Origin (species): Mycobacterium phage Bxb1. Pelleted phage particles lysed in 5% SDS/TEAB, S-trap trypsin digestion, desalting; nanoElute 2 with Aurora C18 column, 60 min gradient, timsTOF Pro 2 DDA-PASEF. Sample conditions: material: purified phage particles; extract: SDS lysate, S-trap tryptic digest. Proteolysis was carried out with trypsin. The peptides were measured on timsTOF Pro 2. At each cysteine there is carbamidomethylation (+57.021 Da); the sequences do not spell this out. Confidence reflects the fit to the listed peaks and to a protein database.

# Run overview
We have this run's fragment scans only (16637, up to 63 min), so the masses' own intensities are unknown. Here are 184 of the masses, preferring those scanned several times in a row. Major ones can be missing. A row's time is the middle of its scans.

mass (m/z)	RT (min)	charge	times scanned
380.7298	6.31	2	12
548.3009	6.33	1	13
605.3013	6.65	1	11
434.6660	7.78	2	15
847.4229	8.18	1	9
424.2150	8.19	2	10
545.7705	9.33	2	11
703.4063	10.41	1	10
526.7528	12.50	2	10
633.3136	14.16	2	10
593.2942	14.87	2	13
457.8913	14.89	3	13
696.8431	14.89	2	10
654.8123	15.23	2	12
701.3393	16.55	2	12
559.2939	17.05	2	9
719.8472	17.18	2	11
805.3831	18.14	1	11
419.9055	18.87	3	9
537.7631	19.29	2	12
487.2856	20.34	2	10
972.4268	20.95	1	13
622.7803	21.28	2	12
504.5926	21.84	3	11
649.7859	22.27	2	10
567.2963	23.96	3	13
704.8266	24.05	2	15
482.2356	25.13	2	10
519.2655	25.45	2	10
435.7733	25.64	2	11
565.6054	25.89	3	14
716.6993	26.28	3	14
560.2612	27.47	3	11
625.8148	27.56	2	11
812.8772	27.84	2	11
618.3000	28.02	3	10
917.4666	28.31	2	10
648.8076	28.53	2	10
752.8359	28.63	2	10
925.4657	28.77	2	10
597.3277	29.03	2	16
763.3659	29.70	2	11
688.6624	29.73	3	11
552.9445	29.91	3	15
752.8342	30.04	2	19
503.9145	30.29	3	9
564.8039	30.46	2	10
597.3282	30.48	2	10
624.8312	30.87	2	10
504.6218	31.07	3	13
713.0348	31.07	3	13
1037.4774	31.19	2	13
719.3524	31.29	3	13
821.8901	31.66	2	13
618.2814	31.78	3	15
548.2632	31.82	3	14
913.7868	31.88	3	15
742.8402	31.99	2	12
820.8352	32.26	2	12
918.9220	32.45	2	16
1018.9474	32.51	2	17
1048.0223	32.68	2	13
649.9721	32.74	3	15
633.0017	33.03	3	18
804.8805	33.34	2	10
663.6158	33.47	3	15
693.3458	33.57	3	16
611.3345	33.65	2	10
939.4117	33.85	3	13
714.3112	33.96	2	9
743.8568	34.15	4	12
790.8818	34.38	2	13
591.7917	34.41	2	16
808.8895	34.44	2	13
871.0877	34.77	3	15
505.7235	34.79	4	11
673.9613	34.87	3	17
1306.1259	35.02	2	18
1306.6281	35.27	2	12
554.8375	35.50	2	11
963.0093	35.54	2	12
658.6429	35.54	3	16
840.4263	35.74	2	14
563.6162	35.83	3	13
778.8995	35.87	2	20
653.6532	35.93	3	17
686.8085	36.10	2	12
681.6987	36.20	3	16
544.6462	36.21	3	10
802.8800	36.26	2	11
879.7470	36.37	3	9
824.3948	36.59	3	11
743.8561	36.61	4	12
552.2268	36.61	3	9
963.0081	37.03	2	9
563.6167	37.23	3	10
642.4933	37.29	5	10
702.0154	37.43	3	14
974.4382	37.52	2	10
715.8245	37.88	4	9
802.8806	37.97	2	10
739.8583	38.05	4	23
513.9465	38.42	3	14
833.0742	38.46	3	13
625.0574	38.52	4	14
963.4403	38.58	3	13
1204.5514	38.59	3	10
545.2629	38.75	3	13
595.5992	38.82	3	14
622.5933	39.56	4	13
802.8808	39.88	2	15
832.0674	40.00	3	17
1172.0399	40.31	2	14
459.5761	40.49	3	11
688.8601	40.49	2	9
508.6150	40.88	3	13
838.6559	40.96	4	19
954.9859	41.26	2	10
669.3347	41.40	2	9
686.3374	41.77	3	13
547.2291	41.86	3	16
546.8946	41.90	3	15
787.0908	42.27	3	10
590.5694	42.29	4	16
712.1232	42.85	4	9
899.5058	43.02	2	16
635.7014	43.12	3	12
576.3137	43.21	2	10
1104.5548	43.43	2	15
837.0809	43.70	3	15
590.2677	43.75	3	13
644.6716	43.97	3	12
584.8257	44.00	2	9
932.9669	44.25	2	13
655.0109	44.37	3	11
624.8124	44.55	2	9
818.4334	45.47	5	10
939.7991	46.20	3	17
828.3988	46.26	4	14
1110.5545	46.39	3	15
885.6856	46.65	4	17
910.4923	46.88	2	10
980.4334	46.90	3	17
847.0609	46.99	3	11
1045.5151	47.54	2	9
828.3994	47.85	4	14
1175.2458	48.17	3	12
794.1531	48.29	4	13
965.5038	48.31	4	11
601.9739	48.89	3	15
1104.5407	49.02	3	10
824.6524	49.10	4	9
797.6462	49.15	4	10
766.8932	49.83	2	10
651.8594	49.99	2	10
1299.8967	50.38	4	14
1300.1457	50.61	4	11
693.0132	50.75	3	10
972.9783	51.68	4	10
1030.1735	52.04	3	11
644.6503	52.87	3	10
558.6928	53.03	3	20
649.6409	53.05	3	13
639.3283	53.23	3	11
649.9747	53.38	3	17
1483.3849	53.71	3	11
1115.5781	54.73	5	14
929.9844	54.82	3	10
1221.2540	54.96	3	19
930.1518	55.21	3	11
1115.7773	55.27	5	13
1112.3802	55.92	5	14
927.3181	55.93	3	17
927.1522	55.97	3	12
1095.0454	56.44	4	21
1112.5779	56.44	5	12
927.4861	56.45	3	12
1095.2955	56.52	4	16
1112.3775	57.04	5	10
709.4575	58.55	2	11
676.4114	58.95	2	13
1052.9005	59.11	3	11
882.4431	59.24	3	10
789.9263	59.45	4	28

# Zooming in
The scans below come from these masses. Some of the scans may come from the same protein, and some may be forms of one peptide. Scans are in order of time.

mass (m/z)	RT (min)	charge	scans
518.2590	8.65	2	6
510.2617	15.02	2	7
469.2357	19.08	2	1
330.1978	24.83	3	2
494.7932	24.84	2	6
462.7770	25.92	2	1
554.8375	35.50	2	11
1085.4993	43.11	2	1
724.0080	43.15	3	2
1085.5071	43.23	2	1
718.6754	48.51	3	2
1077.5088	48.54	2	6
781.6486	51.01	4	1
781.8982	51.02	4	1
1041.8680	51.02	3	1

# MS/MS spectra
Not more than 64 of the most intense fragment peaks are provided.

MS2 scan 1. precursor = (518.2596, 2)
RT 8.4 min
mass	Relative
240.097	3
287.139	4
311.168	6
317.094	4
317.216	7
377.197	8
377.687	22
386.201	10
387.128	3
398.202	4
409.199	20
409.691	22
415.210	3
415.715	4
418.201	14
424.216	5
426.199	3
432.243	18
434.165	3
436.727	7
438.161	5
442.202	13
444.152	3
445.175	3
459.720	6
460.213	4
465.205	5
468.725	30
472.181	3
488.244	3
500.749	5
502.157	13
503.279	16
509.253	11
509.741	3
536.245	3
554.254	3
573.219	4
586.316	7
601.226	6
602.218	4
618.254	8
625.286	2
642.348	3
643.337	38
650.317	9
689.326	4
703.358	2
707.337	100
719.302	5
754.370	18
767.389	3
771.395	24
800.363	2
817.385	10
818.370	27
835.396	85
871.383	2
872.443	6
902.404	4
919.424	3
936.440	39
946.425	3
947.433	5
What each peak is: 317.216 [y3+], 432.243 [y4+], 503.279 [y5+], 650.317 [y6+], 707.337 [y7+], 835.396 [y8+], 418.201 [y8++], 936.440 [y9+], 468.725 [y9++], 386.201 [b4+], 719.302 [b7+], 818.370 [b8+], 586.316 [y6-CH4SO+], 643.337 [y7-CH4SO+], 689.326 [y7-H2O+], 771.395 [y8-CH4SO+], 817.385 [y8-H2O+], 409.199 [y8-H2O++], 409.691 [y8-NH3++], 872.443 [y9-CH4SO+], 919.424 [y9-NH3+], 436.727 [y9-CH4SO++], 459.720 [y9-H2O++], 460.213 [y9-NH3++], 311.168 [b3-H2O+], 754.370 [b8-CH4SO+], 800.363 [b8-H2O+], 509.253 [parent-H2O++], 509.741 [parent-NH3++]
Possible sequences: {"VTQGM[Oxidation]ADVAK": 0.99}
Protein: Tapemeasure protein (22, Q9B099)

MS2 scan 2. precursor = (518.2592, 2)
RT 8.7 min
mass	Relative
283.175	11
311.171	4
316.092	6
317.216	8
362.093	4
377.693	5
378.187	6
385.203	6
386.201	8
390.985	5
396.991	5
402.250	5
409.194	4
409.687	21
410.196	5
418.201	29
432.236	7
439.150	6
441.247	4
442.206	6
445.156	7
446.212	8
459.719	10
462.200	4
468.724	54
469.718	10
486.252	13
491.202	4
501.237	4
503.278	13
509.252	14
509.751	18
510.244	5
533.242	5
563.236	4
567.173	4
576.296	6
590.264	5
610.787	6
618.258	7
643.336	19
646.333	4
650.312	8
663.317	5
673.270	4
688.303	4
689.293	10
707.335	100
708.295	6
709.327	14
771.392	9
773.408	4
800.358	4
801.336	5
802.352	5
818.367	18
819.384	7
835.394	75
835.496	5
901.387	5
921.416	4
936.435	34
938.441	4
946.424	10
The same precursor as scan 1 and at about the same time. Shared peaks include scan 1's y3+, y5+, y6+, y7+, y8+, y8++, y9+ and y9++.
What each peak is: 317.216 [y3+], 503.278 [y5+], 650.312 [y6+], 707.335 [y7+], 835.394 [y8+], 418.201 [y8++], 936.435 [y9+], 468.724 [y9++], 386.201 [b4+], 818.367 [b8+], 486.252 [y5-NH3+], 643.336 [y7-CH4SO+], 771.392 [y8-CH4SO+], 409.194 [y8-H2O++], 409.687 [y8-NH3++], 459.719 [y9-H2O++], 311.171 [b3-H2O+], 800.358 [b8-H2O+], 801.336 [b8-NH3+], 509.252 [parent-H2O++], 509.751 [parent-H2O++ 13C]
Possible sequences: {"VTQGM[Oxidation]ADVAK": 0.99}
Protein: Tapemeasure protein (22, Q9B099)

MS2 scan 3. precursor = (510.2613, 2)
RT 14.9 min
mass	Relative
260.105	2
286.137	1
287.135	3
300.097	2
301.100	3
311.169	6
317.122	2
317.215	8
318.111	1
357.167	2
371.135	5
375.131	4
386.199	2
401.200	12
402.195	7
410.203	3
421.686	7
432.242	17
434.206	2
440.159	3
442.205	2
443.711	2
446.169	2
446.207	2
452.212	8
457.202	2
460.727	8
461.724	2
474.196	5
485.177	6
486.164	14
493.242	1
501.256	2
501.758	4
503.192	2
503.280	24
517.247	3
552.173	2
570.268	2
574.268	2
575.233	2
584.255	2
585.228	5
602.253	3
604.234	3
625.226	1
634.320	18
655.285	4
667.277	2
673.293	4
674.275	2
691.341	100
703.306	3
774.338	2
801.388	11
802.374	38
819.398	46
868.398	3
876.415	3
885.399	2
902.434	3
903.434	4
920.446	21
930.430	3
Relative to scan 2, this peptide measures about 16.00 Da lighter. Shared peaks include scan 2's b4+, y3+ and y5+. Shifted by that mass, divided by the ion's charge: that scan's b8+ to 802.374, y6+ to 634.320, y7+ to 691.341, y8+ to 819.398, y8++ to 410.203.
What each peak is: 317.215 [y3+], 432.242 [y4+], 503.280 [y5+], 634.320 [y6+], 691.341 [y7+], 819.398 [y8+], 410.203 [y8++], 920.446 [y9+], 460.727 [y9++], 386.199 [b4+], 517.247 [b5+], 703.306 [b7+], 802.374 [b8+], 801.388 [y8-H2O+], 401.200 [y8-H2O++], 902.434 [y9-H2O+], 452.212 [y9-NH3++], 311.169 [b3-H2O+], 570.268 [b6-H2O+], 501.256 [parent-H2O++], 260.105 [int. GMA], 286.137 [int. ADV], 287.135 [int. TQG], 318.111 [int. MAD], 375.131 [int. GMAD]
Possible sequences: {"VTQGMADVAK": 0.99}
Protein: Tapemeasure protein (22, Q9B099)

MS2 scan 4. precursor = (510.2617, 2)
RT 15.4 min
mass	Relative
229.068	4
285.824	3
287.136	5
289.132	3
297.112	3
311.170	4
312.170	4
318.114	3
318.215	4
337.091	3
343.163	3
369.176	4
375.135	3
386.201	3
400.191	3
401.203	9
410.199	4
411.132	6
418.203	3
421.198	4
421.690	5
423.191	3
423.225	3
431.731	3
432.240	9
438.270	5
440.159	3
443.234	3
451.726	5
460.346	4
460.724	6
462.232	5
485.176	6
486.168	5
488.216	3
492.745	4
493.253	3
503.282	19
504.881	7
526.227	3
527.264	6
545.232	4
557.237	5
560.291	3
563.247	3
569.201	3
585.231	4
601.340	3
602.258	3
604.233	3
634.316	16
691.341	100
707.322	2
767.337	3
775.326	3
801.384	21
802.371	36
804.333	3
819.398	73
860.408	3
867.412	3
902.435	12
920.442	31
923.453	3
The same precursor as scan 3. Recurring here: scan 3's y4+, y5+, y6+, y7+, y8+, y8++, y9+ and y9++.
What each peak is: 432.240 [y4+], 503.282 [y5+], 634.316 [y6+], 691.341 [y7+], 819.398 [y8+], 410.199 [y8++], 920.442 [y9+], 460.724 [y9++], 386.201 [b4+], 802.371 [b8+], 801.384 [y8-H2O+], 401.203 [y8-H2O++], 902.435 [y9-H2O+], 451.726 [y9-H2O++], 311.170 [b3-H2O+], 369.176 [b4-NH3+]
Possible sequences: {"VTQGMADVAK": 0.99}
Protein: Tapemeasure protein (22, Q9B099)

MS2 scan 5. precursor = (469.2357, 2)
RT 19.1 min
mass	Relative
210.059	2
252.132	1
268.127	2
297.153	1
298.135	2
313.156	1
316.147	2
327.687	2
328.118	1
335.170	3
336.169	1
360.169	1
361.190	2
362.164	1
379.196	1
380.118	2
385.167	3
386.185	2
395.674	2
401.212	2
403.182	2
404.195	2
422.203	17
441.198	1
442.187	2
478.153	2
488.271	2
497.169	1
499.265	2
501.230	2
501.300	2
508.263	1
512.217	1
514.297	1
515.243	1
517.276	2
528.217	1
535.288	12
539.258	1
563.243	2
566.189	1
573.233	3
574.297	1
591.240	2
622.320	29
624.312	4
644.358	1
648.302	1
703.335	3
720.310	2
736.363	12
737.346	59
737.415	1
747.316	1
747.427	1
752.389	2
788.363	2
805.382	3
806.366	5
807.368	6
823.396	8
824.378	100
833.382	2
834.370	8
What each peak is: 335.170 [y3+], 422.203 [y4+], 535.288 [y5+], 622.320 [y6+], 737.346 [y7+], 824.378 [y8+], 316.147 [b3+], 403.182 [b4+], 404.195 [y4-H2O+], 517.276 [y5-H2O+], 720.310 [y7-NH3+], 360.169 [y7-H2O++], 806.366 [y8-H2O+], 298.135 [b3-H2O+], 385.167 [b4-H2O+], 807.368 [y8-H2O+ 13C]
Possible sequences: {"LSN[Deamidated]SLSGMK": 0.95}
Protein: Tapemeasure protein (22, Q9B099)

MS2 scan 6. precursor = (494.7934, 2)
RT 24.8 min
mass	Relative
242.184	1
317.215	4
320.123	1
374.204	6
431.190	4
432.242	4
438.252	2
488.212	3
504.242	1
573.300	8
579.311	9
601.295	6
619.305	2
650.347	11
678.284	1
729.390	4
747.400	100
What each peak is: 317.215 [y3+], 432.242 [y4+], 579.311 [y5+], 650.347 [y6+], 747.400 [y7+], 374.204 [y7++], 438.252 [y8++], 242.184 [b2+], 729.390 [b7+], 320.123 [int. FDG], 431.190 [int. PAFD], 488.212 [int. PAFDG], 601.295 [int. PAFDGL]
Possible sequences: {"LKPAFDGLK": 0.99}
Protein: Tapemeasure protein (22, Q9B099)

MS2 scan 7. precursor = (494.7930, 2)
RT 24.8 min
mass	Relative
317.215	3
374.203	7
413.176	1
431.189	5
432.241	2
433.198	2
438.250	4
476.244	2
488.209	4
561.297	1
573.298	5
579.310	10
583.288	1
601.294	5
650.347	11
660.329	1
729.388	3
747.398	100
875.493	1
The same precursor as scan 6 and at about the same time. Recurring here: that scan's b7+, y3+, y4+, y5+, y6+, y7+, y7++ and y8++.
What each peak is: 317.215 [y3+], 432.241 [y4+], 579.310 [y5+], 650.347 [y6+], 747.398 [y7+], 374.203 [y7++], 875.493 [y8+], 438.250 [y8++], 729.388 [b7+], 561.297 [y5-H2O+], 431.189 [int. PAFD], 488.209 [int. PAFDG], 601.294 [int. PAFDGL]
Possible sequences: {"LKPAFDGLK": 0.99}
Protein: Tapemeasure protein (22, Q9B099)

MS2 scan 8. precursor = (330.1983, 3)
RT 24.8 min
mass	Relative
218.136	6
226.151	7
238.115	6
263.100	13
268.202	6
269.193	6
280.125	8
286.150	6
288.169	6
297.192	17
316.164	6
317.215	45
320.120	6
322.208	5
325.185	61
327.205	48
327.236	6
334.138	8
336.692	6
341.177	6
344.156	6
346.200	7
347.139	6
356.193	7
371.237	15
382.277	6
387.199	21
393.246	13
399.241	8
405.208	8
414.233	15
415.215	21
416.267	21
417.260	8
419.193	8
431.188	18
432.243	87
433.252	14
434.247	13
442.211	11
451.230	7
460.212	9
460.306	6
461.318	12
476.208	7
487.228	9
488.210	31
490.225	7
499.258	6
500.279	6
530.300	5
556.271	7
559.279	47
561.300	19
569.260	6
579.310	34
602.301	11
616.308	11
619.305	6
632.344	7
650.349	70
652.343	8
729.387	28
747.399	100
The same neutral mass as scan 6, at another charge and at about the same time. Recurring here: scan 6's b7+, y3+, y4+, y5+, y6+ and y7+.
What each peak is: 317.215 [y3+], 432.243 [y4+], 579.310 [y5+], 650.349 [y6+], 747.399 [y7+], 336.692 [b6++], 729.387 [b7+], 414.233 [y4-H2O+], 415.215 [y4-NH3+], 561.300 [y5-H2O+], 632.344 [y6-H2O+], 322.208 [b3-NH3+], 393.246 [b4-NH3+], 356.193 [b7-H2O++], 263.100 [int. FD], 297.192 [int. KPA], 316.164 [int. PAF], 320.120 [int. FDG], 334.138 [int. AFD], 431.188 [int. PAFD], 488.210 [int. PAFDG]
Possible sequences: {"LKPAFDGLK": 0.99}
Protein: Tapemeasure protein (22, Q9B099)

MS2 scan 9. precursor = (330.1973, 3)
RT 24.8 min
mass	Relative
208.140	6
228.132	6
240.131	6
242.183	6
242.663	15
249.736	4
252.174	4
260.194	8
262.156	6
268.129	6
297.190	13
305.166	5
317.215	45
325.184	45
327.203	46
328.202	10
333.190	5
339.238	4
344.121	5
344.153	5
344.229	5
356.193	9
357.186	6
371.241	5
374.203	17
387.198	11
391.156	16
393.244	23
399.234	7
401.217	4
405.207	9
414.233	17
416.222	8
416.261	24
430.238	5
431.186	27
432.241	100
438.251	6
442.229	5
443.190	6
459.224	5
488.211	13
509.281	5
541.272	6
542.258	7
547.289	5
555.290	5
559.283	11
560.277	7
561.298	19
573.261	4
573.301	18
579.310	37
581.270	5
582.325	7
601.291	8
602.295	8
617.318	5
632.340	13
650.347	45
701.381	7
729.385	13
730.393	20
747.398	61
Same neutral mass as scan 7, at another charge and at about the same time. Recurring here: scan 7's b7+, y3+, y4+, y5+, y6+, y7+, y7++ and y8++.
What each peak is: 260.194 [y2+], 317.215 [y3+], 432.241 [y4+], 579.310 [y5+], 650.347 [y6+], 747.398 [y7+], 374.203 [y7++], 438.251 [y8++], 242.183 [b2+], 339.238 [b3+], 729.385 [b7+], 414.233 [y4-H2O+], 561.298 [y5-H2O+], 632.340 [y6-H2O+], 393.244 [b4-NH3+], 356.193 [b7-H2O++], 297.190 [int. KPA], 391.156 [int. AFDG], 431.186 [int. PAFD], 488.211 [int. PAFDG], 601.291 [int. PAFDGL]
Possible sequences: {"LKPAFDGLK": 0.99}
Protein: Tapemeasure protein (22, Q9B099)

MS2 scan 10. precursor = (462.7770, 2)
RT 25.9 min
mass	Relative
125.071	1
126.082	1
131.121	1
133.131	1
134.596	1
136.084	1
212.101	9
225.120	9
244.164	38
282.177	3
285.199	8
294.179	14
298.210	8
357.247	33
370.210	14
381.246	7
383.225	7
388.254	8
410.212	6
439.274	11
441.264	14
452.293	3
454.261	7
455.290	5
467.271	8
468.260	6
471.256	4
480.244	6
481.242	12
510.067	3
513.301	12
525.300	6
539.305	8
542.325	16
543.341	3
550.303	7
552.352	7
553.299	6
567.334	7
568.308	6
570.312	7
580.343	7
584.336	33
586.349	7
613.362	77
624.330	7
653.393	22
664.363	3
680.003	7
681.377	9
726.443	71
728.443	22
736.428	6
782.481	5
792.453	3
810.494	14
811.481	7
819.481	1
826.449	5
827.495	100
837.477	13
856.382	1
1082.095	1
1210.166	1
What each peak is: 244.164 [y2+], 357.247 [y3+], 542.325 [y5+], 613.362 [y6+], 726.443 [y7+], 827.495 [y8+], 383.225 [b4+], 454.261 [b5+], 568.308 [b6+], 681.377 [b7+], 525.300 [y5-NH3+], 294.179 [b3-H2O+], 550.303 [b6-H2O+], 664.363 [b7-NH3+], 653.393 [a7+]
Possible sequences: {"PTLAANLPK": 0.99}
Protein: Tapemeasure protein (22, Q9B099)

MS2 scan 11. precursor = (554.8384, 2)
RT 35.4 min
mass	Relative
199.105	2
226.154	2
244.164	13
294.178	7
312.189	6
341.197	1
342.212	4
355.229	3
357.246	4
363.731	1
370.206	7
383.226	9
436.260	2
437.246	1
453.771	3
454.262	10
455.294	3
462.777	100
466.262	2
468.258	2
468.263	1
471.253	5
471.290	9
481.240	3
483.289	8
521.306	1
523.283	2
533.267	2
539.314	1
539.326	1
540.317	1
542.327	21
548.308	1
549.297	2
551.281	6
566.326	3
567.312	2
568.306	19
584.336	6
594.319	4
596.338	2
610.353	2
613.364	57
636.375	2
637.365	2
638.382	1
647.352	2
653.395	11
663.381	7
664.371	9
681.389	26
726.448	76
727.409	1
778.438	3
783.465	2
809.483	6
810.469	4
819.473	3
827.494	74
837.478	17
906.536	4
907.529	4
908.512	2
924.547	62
Compared with scan 10, the neutral mass is about 184.12 Da heavier. Recurring here: scan 10's y2+, y3+, y5+, y6+, y7+ and y8+. Shifted by that mass: that scan's b5+ to 638.382 (b7+ here).
What each peak is: 244.164 [y2+], 357.246 [y3+], 471.290 [y4+], 542.327 [y5+], 613.364 [y6+], 726.448 [y7+], 363.731 [y7++], 827.494 [y8+], 924.547 [y9+], 462.777 [y9++], 383.226 [b4+], 638.382 [b7+], 226.154 [y2-H2O+], 454.262 [y4-NH3+], 596.338 [y6-NH3+], 809.483 [y8-H2O+], 810.469 [y8-NH3+], 906.536 [y9-H2O+], 453.771 [y9-H2O++], 355.229 [a4+], 199.105 [int. PT], 294.178 [int. IPT-H2O], 312.189 [int. IPT], 370.206 [int. LAAN], 568.306 [int. PTLAAN]
Possible sequences: {"AIPTLAANLPK": 0.99}
Protein: Tapemeasure protein (22, Q9B099)

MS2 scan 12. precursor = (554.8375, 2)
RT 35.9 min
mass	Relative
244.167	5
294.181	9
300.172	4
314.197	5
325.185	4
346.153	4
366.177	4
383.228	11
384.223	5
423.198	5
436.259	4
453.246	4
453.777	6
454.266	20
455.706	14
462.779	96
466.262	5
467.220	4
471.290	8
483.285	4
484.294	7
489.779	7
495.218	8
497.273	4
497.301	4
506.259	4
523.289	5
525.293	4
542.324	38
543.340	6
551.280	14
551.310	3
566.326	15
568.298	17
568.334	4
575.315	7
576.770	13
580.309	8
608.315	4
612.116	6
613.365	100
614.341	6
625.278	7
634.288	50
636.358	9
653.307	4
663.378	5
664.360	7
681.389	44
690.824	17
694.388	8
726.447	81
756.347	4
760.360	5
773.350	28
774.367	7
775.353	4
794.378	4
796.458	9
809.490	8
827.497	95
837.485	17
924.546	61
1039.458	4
The same precursor as scan 11. Recurring here: that scan's y2+, y4+, y5+, y6+, y7+, y8+, y9+ and y9++.
What each peak is: 244.167 [y2+], 471.290 [y4+], 542.324 [y5+], 613.365 [y6+], 726.447 [y7+], 827.497 [y8+], 924.546 [y9+], 462.779 [y9++], 383.228 [b4+], 454.266 [y4-NH3+], 525.293 [y5-NH3+], 809.490 [y8-H2O+], 453.777 [y9-H2O++], 325.185 [int. NLP]
Possible sequences: {"AIPTLAANLPK": 0.99}
Protein: Tapemeasure protein (22, Q9B099)

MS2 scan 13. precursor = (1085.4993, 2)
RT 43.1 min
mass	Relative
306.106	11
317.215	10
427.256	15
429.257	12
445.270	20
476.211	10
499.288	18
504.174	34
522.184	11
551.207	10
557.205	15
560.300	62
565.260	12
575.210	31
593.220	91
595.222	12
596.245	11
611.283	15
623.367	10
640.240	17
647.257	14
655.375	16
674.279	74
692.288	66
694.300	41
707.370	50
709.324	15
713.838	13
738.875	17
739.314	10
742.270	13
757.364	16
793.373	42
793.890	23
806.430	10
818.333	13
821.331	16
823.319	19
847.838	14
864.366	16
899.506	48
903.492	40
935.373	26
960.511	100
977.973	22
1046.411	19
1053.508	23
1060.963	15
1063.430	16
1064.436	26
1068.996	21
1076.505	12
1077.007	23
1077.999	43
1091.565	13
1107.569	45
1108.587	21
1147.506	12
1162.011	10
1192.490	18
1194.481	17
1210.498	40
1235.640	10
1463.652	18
What each peak is: 317.215 [y3+], 445.270 [y4+], 560.300 [y5+], 707.370 [y6+], 806.430 [y7+], 903.492 [y8+], 960.511 [y9+], 1107.569 [y10+], 1235.640 [y11+], 522.184 [b5+], 593.220 [b6+], 692.288 [b7+], 821.331 [b8+], 935.373 [b9+], 1063.430 [b10+], 1210.498 [b11+], 1463.652 [b14+], 504.174 [b5-H2O+], 575.210 [b6-H2O+], 674.279 [b7-H2O+], 1046.411 [b10-NH3+], 1192.490 [b11-H2O+], 1053.508 [parent-CH4SO++], 1076.505 [parent-H2O++], 1077.007 [parent-H2O++ 13C]
Possible sequences: {"ESM[Oxidation]SAAVENQFGPVFDQLGK": 0.90}
Protein: Tapemeasure protein (22, Q9B099)

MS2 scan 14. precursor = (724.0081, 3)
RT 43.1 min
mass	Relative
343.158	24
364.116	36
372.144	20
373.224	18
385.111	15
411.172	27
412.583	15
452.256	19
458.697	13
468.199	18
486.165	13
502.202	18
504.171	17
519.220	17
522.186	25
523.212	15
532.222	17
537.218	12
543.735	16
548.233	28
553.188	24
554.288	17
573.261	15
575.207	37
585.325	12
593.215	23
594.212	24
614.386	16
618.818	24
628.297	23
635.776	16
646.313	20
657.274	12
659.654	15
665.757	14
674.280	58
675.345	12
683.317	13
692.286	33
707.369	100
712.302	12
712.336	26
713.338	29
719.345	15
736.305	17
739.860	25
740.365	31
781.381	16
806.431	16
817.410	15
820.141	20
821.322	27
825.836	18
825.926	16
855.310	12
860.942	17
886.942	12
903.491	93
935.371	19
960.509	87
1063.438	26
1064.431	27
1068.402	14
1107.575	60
Same neutral mass as scan 13, in a different charge state and at about the same time. The peaks in common include that scan's b8+, b9+, b10+, y6+, y7+, y8+, y9+ and y10+.
What each peak is: 707.369 [y6+], 806.431 [y7+], 903.491 [y8+], 452.256 [y8++], 960.509 [y9+], 1107.575 [y10+], 554.288 [y10++], 675.345 [y12++], 739.860 [y13++], 364.116 [b3+], 522.186 [b5+], 593.215 [b6+], 692.286 [b7+], 821.322 [b8+], 935.371 [b9+], 1063.438 [b10+], 504.171 [b5-H2O+], 575.207 [b6-H2O+], 674.280 [b7-H2O+], 343.158 [int. VEN], 519.220 [int. ENQF], 740.365 [y13++ 13C]
Possible sequences: {"ESM[Oxidation]SAAVENQFGPVFDQLGK": 0.99}
Protein: Tapemeasure protein (22, Q9B099)

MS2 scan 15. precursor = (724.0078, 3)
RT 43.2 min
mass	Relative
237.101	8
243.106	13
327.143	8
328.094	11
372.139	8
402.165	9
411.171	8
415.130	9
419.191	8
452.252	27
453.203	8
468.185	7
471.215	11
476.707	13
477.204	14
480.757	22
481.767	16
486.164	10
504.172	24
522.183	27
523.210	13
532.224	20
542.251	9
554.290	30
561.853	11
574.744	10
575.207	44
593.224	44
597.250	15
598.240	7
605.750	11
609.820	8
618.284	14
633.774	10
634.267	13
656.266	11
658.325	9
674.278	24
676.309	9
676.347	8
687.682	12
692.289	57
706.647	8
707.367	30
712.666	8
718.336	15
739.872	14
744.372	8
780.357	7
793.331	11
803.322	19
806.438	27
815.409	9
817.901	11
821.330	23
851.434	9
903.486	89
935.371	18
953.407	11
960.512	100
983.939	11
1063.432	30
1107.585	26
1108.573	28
The same precursor as scan 14 and at about the same time. Shared peaks include that scan's y6+, y7+, y8+, y8++, y9+, y10+, y10++ and y13++.
What each peak is: 707.367 [y6+], 806.438 [y7+], 903.486 [y8+], 452.252 [y8++], 960.512 [y9+], 480.757 [y9++], 1107.585 [y10+], 554.290 [y10++], 739.872 [y13++], 522.183 [b5+], 593.224 [b6+], 692.289 [b7+], 821.330 [b8+], 935.371 [b9+], 1063.432 [b10+], 609.820 [y11-NH3++], 851.434 [y16-H2O++], 504.172 [b5-H2O+], 575.207 [b6-H2O+], 674.278 [b7-H2O+], 803.322 [b8-H2O+], 793.331 [a8+], 718.336 [parent-NH3+++], 243.106 [int. NQ], 471.215 [int. VENQ]
Possible sequences: {"ESM[Oxidation]SAAVENQFGPVFDQLGK": 0.99}
Protein: Tapemeasure protein (22, Q9B099)

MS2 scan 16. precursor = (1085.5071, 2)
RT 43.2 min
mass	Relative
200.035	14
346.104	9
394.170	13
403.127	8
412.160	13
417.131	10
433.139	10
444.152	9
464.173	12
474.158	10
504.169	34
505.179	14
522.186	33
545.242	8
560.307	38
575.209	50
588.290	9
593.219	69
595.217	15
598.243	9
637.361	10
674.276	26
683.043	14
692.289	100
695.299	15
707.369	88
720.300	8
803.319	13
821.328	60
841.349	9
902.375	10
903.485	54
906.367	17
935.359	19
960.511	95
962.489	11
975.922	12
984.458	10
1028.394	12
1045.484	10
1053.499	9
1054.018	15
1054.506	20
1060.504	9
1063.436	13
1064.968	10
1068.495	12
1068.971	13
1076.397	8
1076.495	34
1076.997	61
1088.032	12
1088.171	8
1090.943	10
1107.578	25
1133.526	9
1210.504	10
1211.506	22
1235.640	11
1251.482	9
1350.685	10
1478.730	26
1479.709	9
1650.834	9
The same neutral mass as scan 15, at another charge and at about the same time. Recurring here: that scan's b6+, b7+, b8+, b10+, y6+, y8+, y9+ and y10+.
What each peak is: 560.307 [y5+], 707.369 [y6+], 903.485 [y8+], 960.511 [y9+], 1107.578 [y10+], 1235.640 [y11+], 1478.730 [y13+], 522.186 [b5+], 593.219 [b6+], 692.289 [b7+], 821.328 [b8+], 1063.436 [b10+], 1210.504 [b11+], 346.104 [b3-H2O+], 433.139 [b4-H2O+], 504.169 [b5-H2O+], 575.209 [b6-H2O+], 674.276 [b7-H2O+], 803.319 [b8-H2O+], 1053.499 [parent-CH4SO++], 1076.495 [parent-H2O++], 1076.997 [parent-NH3++]
Possible sequences: {"ESM[Oxidation]SAAVENQFGPVFDQLGK": 0.99}
Protein: Tapemeasure protein (22, Q9B099)

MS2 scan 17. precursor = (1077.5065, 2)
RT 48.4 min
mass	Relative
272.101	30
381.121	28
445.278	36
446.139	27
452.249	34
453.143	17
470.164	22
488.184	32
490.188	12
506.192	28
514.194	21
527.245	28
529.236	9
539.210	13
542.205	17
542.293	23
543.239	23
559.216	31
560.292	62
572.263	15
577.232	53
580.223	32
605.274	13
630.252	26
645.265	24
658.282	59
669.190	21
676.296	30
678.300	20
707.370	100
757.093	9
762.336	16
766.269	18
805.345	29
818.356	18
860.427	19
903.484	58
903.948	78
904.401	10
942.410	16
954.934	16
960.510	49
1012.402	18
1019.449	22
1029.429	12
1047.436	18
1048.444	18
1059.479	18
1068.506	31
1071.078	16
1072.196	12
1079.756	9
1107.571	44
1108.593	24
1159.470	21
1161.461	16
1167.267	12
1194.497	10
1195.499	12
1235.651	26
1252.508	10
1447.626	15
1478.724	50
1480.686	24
Against scan 13, the neutral mass is about 15.99 Da lighter. Recurring here: scan 13's y4+, y6+, y8+, y9+, y10+ and y11+. Moved by the same mass: that scan's b5+ to 506.192, b6+ to 577.232, b7+ to 676.296, b8+ to 805.345, b10+ to 1047.436.
What each peak is: 445.278 [y4+], 707.370 [y6+], 903.484 [y8+], 960.510 [y9+], 1107.571 [y10+], 1235.651 [y11+], 1478.724 [y13+], 860.427 [y16++], 903.948 [y17++], 506.192 [b5+], 577.232 [b6+], 676.296 [b7+], 805.345 [b8+], 1047.436 [b10+], 1194.497 [b11+], 1447.626 [b14+], 542.293 [y5-H2O+], 488.184 [b5-H2O+], 559.216 [b6-H2O+], 658.282 [b7-H2O+], 1029.429 [b10-H2O+], 1068.506 [parent-H2O++], 1048.444 [b10+ 13C], 1195.499 [b11+ 13C]
Possible sequences: {"ESMSAAVENQFGPVFDQLGK": 0.99}
Protein: Tapemeasure protein (22, Q9B099)

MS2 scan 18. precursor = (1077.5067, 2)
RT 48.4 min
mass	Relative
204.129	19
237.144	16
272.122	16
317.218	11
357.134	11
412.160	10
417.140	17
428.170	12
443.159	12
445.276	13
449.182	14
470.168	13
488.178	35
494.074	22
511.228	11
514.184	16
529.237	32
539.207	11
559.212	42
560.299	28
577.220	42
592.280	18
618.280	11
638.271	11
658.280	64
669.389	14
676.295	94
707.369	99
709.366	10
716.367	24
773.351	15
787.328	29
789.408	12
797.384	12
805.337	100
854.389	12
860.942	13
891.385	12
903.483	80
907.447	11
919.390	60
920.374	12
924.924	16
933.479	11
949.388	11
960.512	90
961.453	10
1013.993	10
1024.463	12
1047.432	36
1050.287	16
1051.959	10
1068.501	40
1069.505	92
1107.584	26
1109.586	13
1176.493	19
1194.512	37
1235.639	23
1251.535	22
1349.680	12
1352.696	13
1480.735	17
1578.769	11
Same precursor as scan 17 and at about the same time. The peaks in common include scan 17's b10+, b11+, y4+, y6+, y8+, y9+, y10+ and y11+.
What each peak is: 317.218 [y3+], 445.276 [y4+], 560.299 [y5+], 707.369 [y6+], 903.483 [y8+], 960.512 [y9+], 1107.584 [y10+], 1235.639 [y11+], 1349.680 [y12+], 789.408 [y14++], 577.220 [b6+], 676.295 [b7+], 805.337 [b8+], 919.390 [b9+], 1047.432 [b10+], 1194.512 [b11+], 1251.535 [b12+], 417.140 [b4-H2O+], 488.178 [b5-H2O+], 559.212 [b6-H2O+], 658.280 [b7-H2O+], 787.328 [b8-H2O+], 1176.493 [b11-H2O+], 891.385 [a9+], 1068.501 [parent-H2O++]
Possible sequences: {"ESMSAAVENQFGPVFDQLGK": 0.99}
Protein: Tapemeasure protein (22, Q9B099)

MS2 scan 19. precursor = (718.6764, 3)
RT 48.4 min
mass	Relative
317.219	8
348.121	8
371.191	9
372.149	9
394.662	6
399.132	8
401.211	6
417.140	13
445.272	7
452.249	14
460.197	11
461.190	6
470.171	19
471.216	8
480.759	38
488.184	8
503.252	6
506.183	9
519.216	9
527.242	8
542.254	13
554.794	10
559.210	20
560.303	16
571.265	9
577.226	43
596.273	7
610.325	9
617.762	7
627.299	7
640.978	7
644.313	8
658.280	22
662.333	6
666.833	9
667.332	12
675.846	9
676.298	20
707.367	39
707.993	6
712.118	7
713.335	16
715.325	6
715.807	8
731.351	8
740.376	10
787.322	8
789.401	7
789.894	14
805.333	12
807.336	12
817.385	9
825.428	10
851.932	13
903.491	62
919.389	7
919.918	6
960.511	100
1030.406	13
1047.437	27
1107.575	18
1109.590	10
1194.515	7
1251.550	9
Same neutral mass as scan 18, in a different charge state and at about the same time. Recurring here: scan 18's y3+, y4+, y5+, y6+, y8+, y9+, y10+ and y14++.
What each peak is: 317.219 [y3+], 445.272 [y4+], 560.303 [y5+], 707.367 [y6+], 903.491 [y8+], 452.249 [y8++], 960.511 [y9+], 480.759 [y9++], 1107.575 [y10+], 789.401 [y14++], 348.121 [b3+], 506.183 [b5+], 577.226 [b6+], 676.298 [b7+], 805.333 [b8+], 919.389 [b9+], 1047.437 [b10+], 1194.515 [b11+], 1251.550 [b12+], 666.833 [y12-NH3++], 731.351 [y13-NH3++], 851.932 [y16-NH3++], 417.140 [b4-H2O+], 488.184 [b5-H2O+], 559.210 [b6-H2O+], 658.280 [b7-H2O+], 787.322 [b8-H2O+], 1030.406 [b10-NH3+], 371.191 [int. AAVE], 372.149 [int. ENQ], 471.216 [int. VENQ], 519.216 [int. ENQF], 667.332 [y12-NH3++ 13C]
Possible sequences: {"ESMSAAVENQFGPVFDQLGK": 0.99}
Protein: Tapemeasure protein (22, Q9B099)

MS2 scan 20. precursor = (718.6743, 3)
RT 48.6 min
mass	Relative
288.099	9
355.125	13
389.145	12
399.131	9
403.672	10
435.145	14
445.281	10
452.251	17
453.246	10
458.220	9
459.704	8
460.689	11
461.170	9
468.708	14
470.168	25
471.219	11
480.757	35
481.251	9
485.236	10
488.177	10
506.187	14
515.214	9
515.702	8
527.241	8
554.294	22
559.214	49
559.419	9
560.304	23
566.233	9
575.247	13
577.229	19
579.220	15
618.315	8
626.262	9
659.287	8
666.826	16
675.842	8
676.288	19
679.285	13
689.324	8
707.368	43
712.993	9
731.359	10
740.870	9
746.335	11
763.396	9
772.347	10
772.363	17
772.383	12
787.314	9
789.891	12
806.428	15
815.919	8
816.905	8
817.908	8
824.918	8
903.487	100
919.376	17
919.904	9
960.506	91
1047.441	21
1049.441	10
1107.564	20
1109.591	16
Same neutral mass as scan 18, in a different charge state and at about the same time. Shared peaks include that scan's b9+, b10+, y4+, y5+, y6+, y8+, y9+ and y10+.
What each peak is: 445.281 [y4+], 560.304 [y5+], 707.368 [y6+], 806.428 [y7+], 903.487 [y8+], 452.251 [y8++], 960.506 [y9+], 480.757 [y9++], 1107.564 [y10+], 554.294 [y10++], 618.315 [y11++], 824.918 [y15++], 435.145 [b4+], 506.187 [b5+], 577.229 [b6+], 676.288 [b7+], 919.376 [b9+], 1047.441 [b10+], 666.826 [y12-NH3++], 731.359 [y13-NH3++], 815.919 [y15-H2O++], 488.177 [b5-H2O+], 559.214 [b6-H2O+], 787.314 [b8-H2O+], 712.993 [parent-NH3+++], 471.219 [int. VENQ]
Possible sequences: {"ESMSAAVENQFGPVFDQLGK": 0.99}
Protein: Tapemeasure protein (22, Q9B099)

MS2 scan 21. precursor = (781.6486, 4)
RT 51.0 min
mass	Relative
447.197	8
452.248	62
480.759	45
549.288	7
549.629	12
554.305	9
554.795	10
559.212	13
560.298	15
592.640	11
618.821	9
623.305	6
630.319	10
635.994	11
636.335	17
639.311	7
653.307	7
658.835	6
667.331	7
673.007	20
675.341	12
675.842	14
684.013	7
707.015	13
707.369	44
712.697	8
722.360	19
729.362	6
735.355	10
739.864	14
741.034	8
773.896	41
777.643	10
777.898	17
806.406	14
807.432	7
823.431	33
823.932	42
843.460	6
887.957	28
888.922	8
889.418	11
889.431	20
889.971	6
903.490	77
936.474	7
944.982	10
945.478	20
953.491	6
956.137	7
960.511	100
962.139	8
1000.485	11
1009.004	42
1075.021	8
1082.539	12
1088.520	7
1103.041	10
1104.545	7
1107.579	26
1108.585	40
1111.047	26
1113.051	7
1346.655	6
Relative to scan 19, this peptide measures about 969.56 Da heavier. Shared peaks include that scan's y5+, y6+, y8+, y8++, y9+, y9++ and y10+.
What each peak is: 560.298 [y5+], 707.369 [y6+], 903.490 [y8+], 452.248 [y8++], 960.511 [y9+], 480.759 [y9++], 1107.579 [y10+], 675.341 [y12++], 739.864 [y13++], 773.896 [b15++], 823.431 [b16++], 549.288 [b16+++], 887.957 [b17++], 944.982 [b18++], 630.319 [b18+++], 1009.004 [b19++], 673.007 [b19+++], 1082.539 [b20++], 1111.047 [b21++], 741.034 [b21+++], 806.406 [b23+++], 1000.485 [b19-NH3++], 447.197 [int. NQFG], 675.842 [y12++ 13C], 823.932 [b16++ 13C], 945.478 [b18++ 13C]
Possible sequences: {"LKPAFDGLKESMSAAVENQFGPVFDQLGK": 0.90}
Protein: Tapemeasure protein (22, Q9B099)

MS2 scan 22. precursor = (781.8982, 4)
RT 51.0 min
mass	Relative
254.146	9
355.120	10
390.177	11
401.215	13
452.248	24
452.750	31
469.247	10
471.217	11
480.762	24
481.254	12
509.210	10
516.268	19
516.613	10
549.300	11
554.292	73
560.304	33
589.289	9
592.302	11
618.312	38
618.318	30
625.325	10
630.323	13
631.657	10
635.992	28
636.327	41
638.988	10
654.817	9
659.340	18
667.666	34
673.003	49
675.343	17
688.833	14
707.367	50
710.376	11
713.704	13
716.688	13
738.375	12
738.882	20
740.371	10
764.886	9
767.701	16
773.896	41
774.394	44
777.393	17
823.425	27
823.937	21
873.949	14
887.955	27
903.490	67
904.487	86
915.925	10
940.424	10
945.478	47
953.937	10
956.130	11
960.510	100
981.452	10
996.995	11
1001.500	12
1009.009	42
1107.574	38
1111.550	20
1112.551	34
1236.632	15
What each peak is: 560.304 [y5+], 707.367 [y6+], 903.490 [y8+], 452.248 [y8++], 960.510 [y9+], 480.762 [y9++], 1107.574 [y10+], 554.292 [y10++], 618.318 [y11++], 675.343 [y12++], 659.340 [b12++], 738.375 [b14++], 773.896 [b15++], 516.268 [b15+++], 823.425 [b16++], 549.300 [b16+++], 887.955 [b17++], 592.302 [b17+++], 630.323 [b18+++], 1009.009 [b19++], 673.003 [b19+++], 764.886 [b15-H2O++], 777.393 [parent-NH3++++], 254.146 [int. GPV], 390.177 [int. NQF], 401.215 [int. FGPV], 471.217 [int. VENQ], 452.750 [y8++ 13C], 738.882 [b14++ 13C], 774.394 [b15++ 13C], 904.487 [y8+ 13C]
Possible sequences: {"LKPAFDGLKESMSAAVENQFGPVFDQLGK via the M+1 peak": 0.85}
Protein: Tapemeasure protein (22, Q9B099)

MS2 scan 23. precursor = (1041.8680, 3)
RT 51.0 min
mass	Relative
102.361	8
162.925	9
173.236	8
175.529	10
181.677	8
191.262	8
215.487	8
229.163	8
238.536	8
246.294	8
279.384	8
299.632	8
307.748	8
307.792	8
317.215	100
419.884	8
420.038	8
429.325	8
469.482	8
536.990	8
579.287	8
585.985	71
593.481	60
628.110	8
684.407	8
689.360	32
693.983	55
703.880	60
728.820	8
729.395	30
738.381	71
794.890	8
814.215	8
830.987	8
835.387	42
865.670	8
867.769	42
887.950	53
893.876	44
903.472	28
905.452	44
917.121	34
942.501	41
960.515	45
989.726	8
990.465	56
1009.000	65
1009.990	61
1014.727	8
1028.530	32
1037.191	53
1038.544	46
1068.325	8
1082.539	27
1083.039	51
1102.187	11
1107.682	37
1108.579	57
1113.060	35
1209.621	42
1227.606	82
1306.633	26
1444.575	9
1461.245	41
The same neutral mass as scan 21, at another charge and at about the same time. Shared peaks include scan 21's b17++, b19++, b20++ and y9+.
What each peak is: 317.215 [y3+], 960.515 [y9+], 729.395 [b7+], 738.381 [b14++], 887.950 [b17++], 1009.000 [b19++], 1082.539 [b20++], 689.360 [y6-H2O+], 942.501 [y9-H2O+], 1083.039 [b20++ 13C]
Possible sequences: {"LKPAFDGLKESMSAAVENQFGPVFDQLGK": 0.60}
Protein: Tapemeasure protein (22, Q9B099), if the peptide is right

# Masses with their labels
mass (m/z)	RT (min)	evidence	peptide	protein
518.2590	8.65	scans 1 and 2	VTQGM[Oxidation]ADVAK	Tapemeasure protein (Q9B099)
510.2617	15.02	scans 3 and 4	VTQGMADVAK	Tapemeasure protein (Q9B099)
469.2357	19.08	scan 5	LSN[Deamidated]SLSGMK	Tapemeasure protein (Q9B099)
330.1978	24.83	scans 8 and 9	LKPAFDGLK	Tapemeasure protein (Q9B099)
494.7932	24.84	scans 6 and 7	LKPAFDGLK	Tapemeasure protein (Q9B099)
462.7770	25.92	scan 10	PTLAANLPK	Tapemeasure protein (Q9B099)
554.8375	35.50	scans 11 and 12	AIPTLAANLPK	Tapemeasure protein (Q9B099)
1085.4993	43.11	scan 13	ESM[Oxidation]SAAVENQFGPVFDQLGK	Tapemeasure protein (Q9B099)
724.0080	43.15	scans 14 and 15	ESM[Oxidation]SAAVENQFGPVFDQLGK	Tapemeasure protein (Q9B099)
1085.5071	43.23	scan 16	ESM[Oxidation]SAAVENQFGPVFDQLGK	Tapemeasure protein (Q9B099)
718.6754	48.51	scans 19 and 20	ESMSAAVENQFGPVFDQLGK	Tapemeasure protein (Q9B099)
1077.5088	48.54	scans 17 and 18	ESMSAAVENQFGPVFDQLGK	Tapemeasure protein (Q9B099)
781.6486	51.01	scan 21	LKPAFDGLKESMSAAVENQFGPVFDQLGK	Tapemeasure protein (Q9B099)
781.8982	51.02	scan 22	LKPAFDGLKESMSAAVENQFGPVFDQLGK via the M+1 peak	Tapemeasure protein (Q9B099)
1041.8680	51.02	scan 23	LKPAFDGLKESMSAAVENQFGPVFDQLGK (uncertain)	Tapemeasure protein (Q9B099), if the peptide is right

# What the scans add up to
- Scans 1, 2, 3, 4, 5, 6, 7, 8, 9, 10, 11, 12, 13, 14, 15, 16, 17, 18, 19, 20, 21 and 22: 7 peptides of Tapemeasure protein (22, Q9B099). These scans cover residues 77-85 and 154-203 of its 823 residues. Scan 23 may belong here too.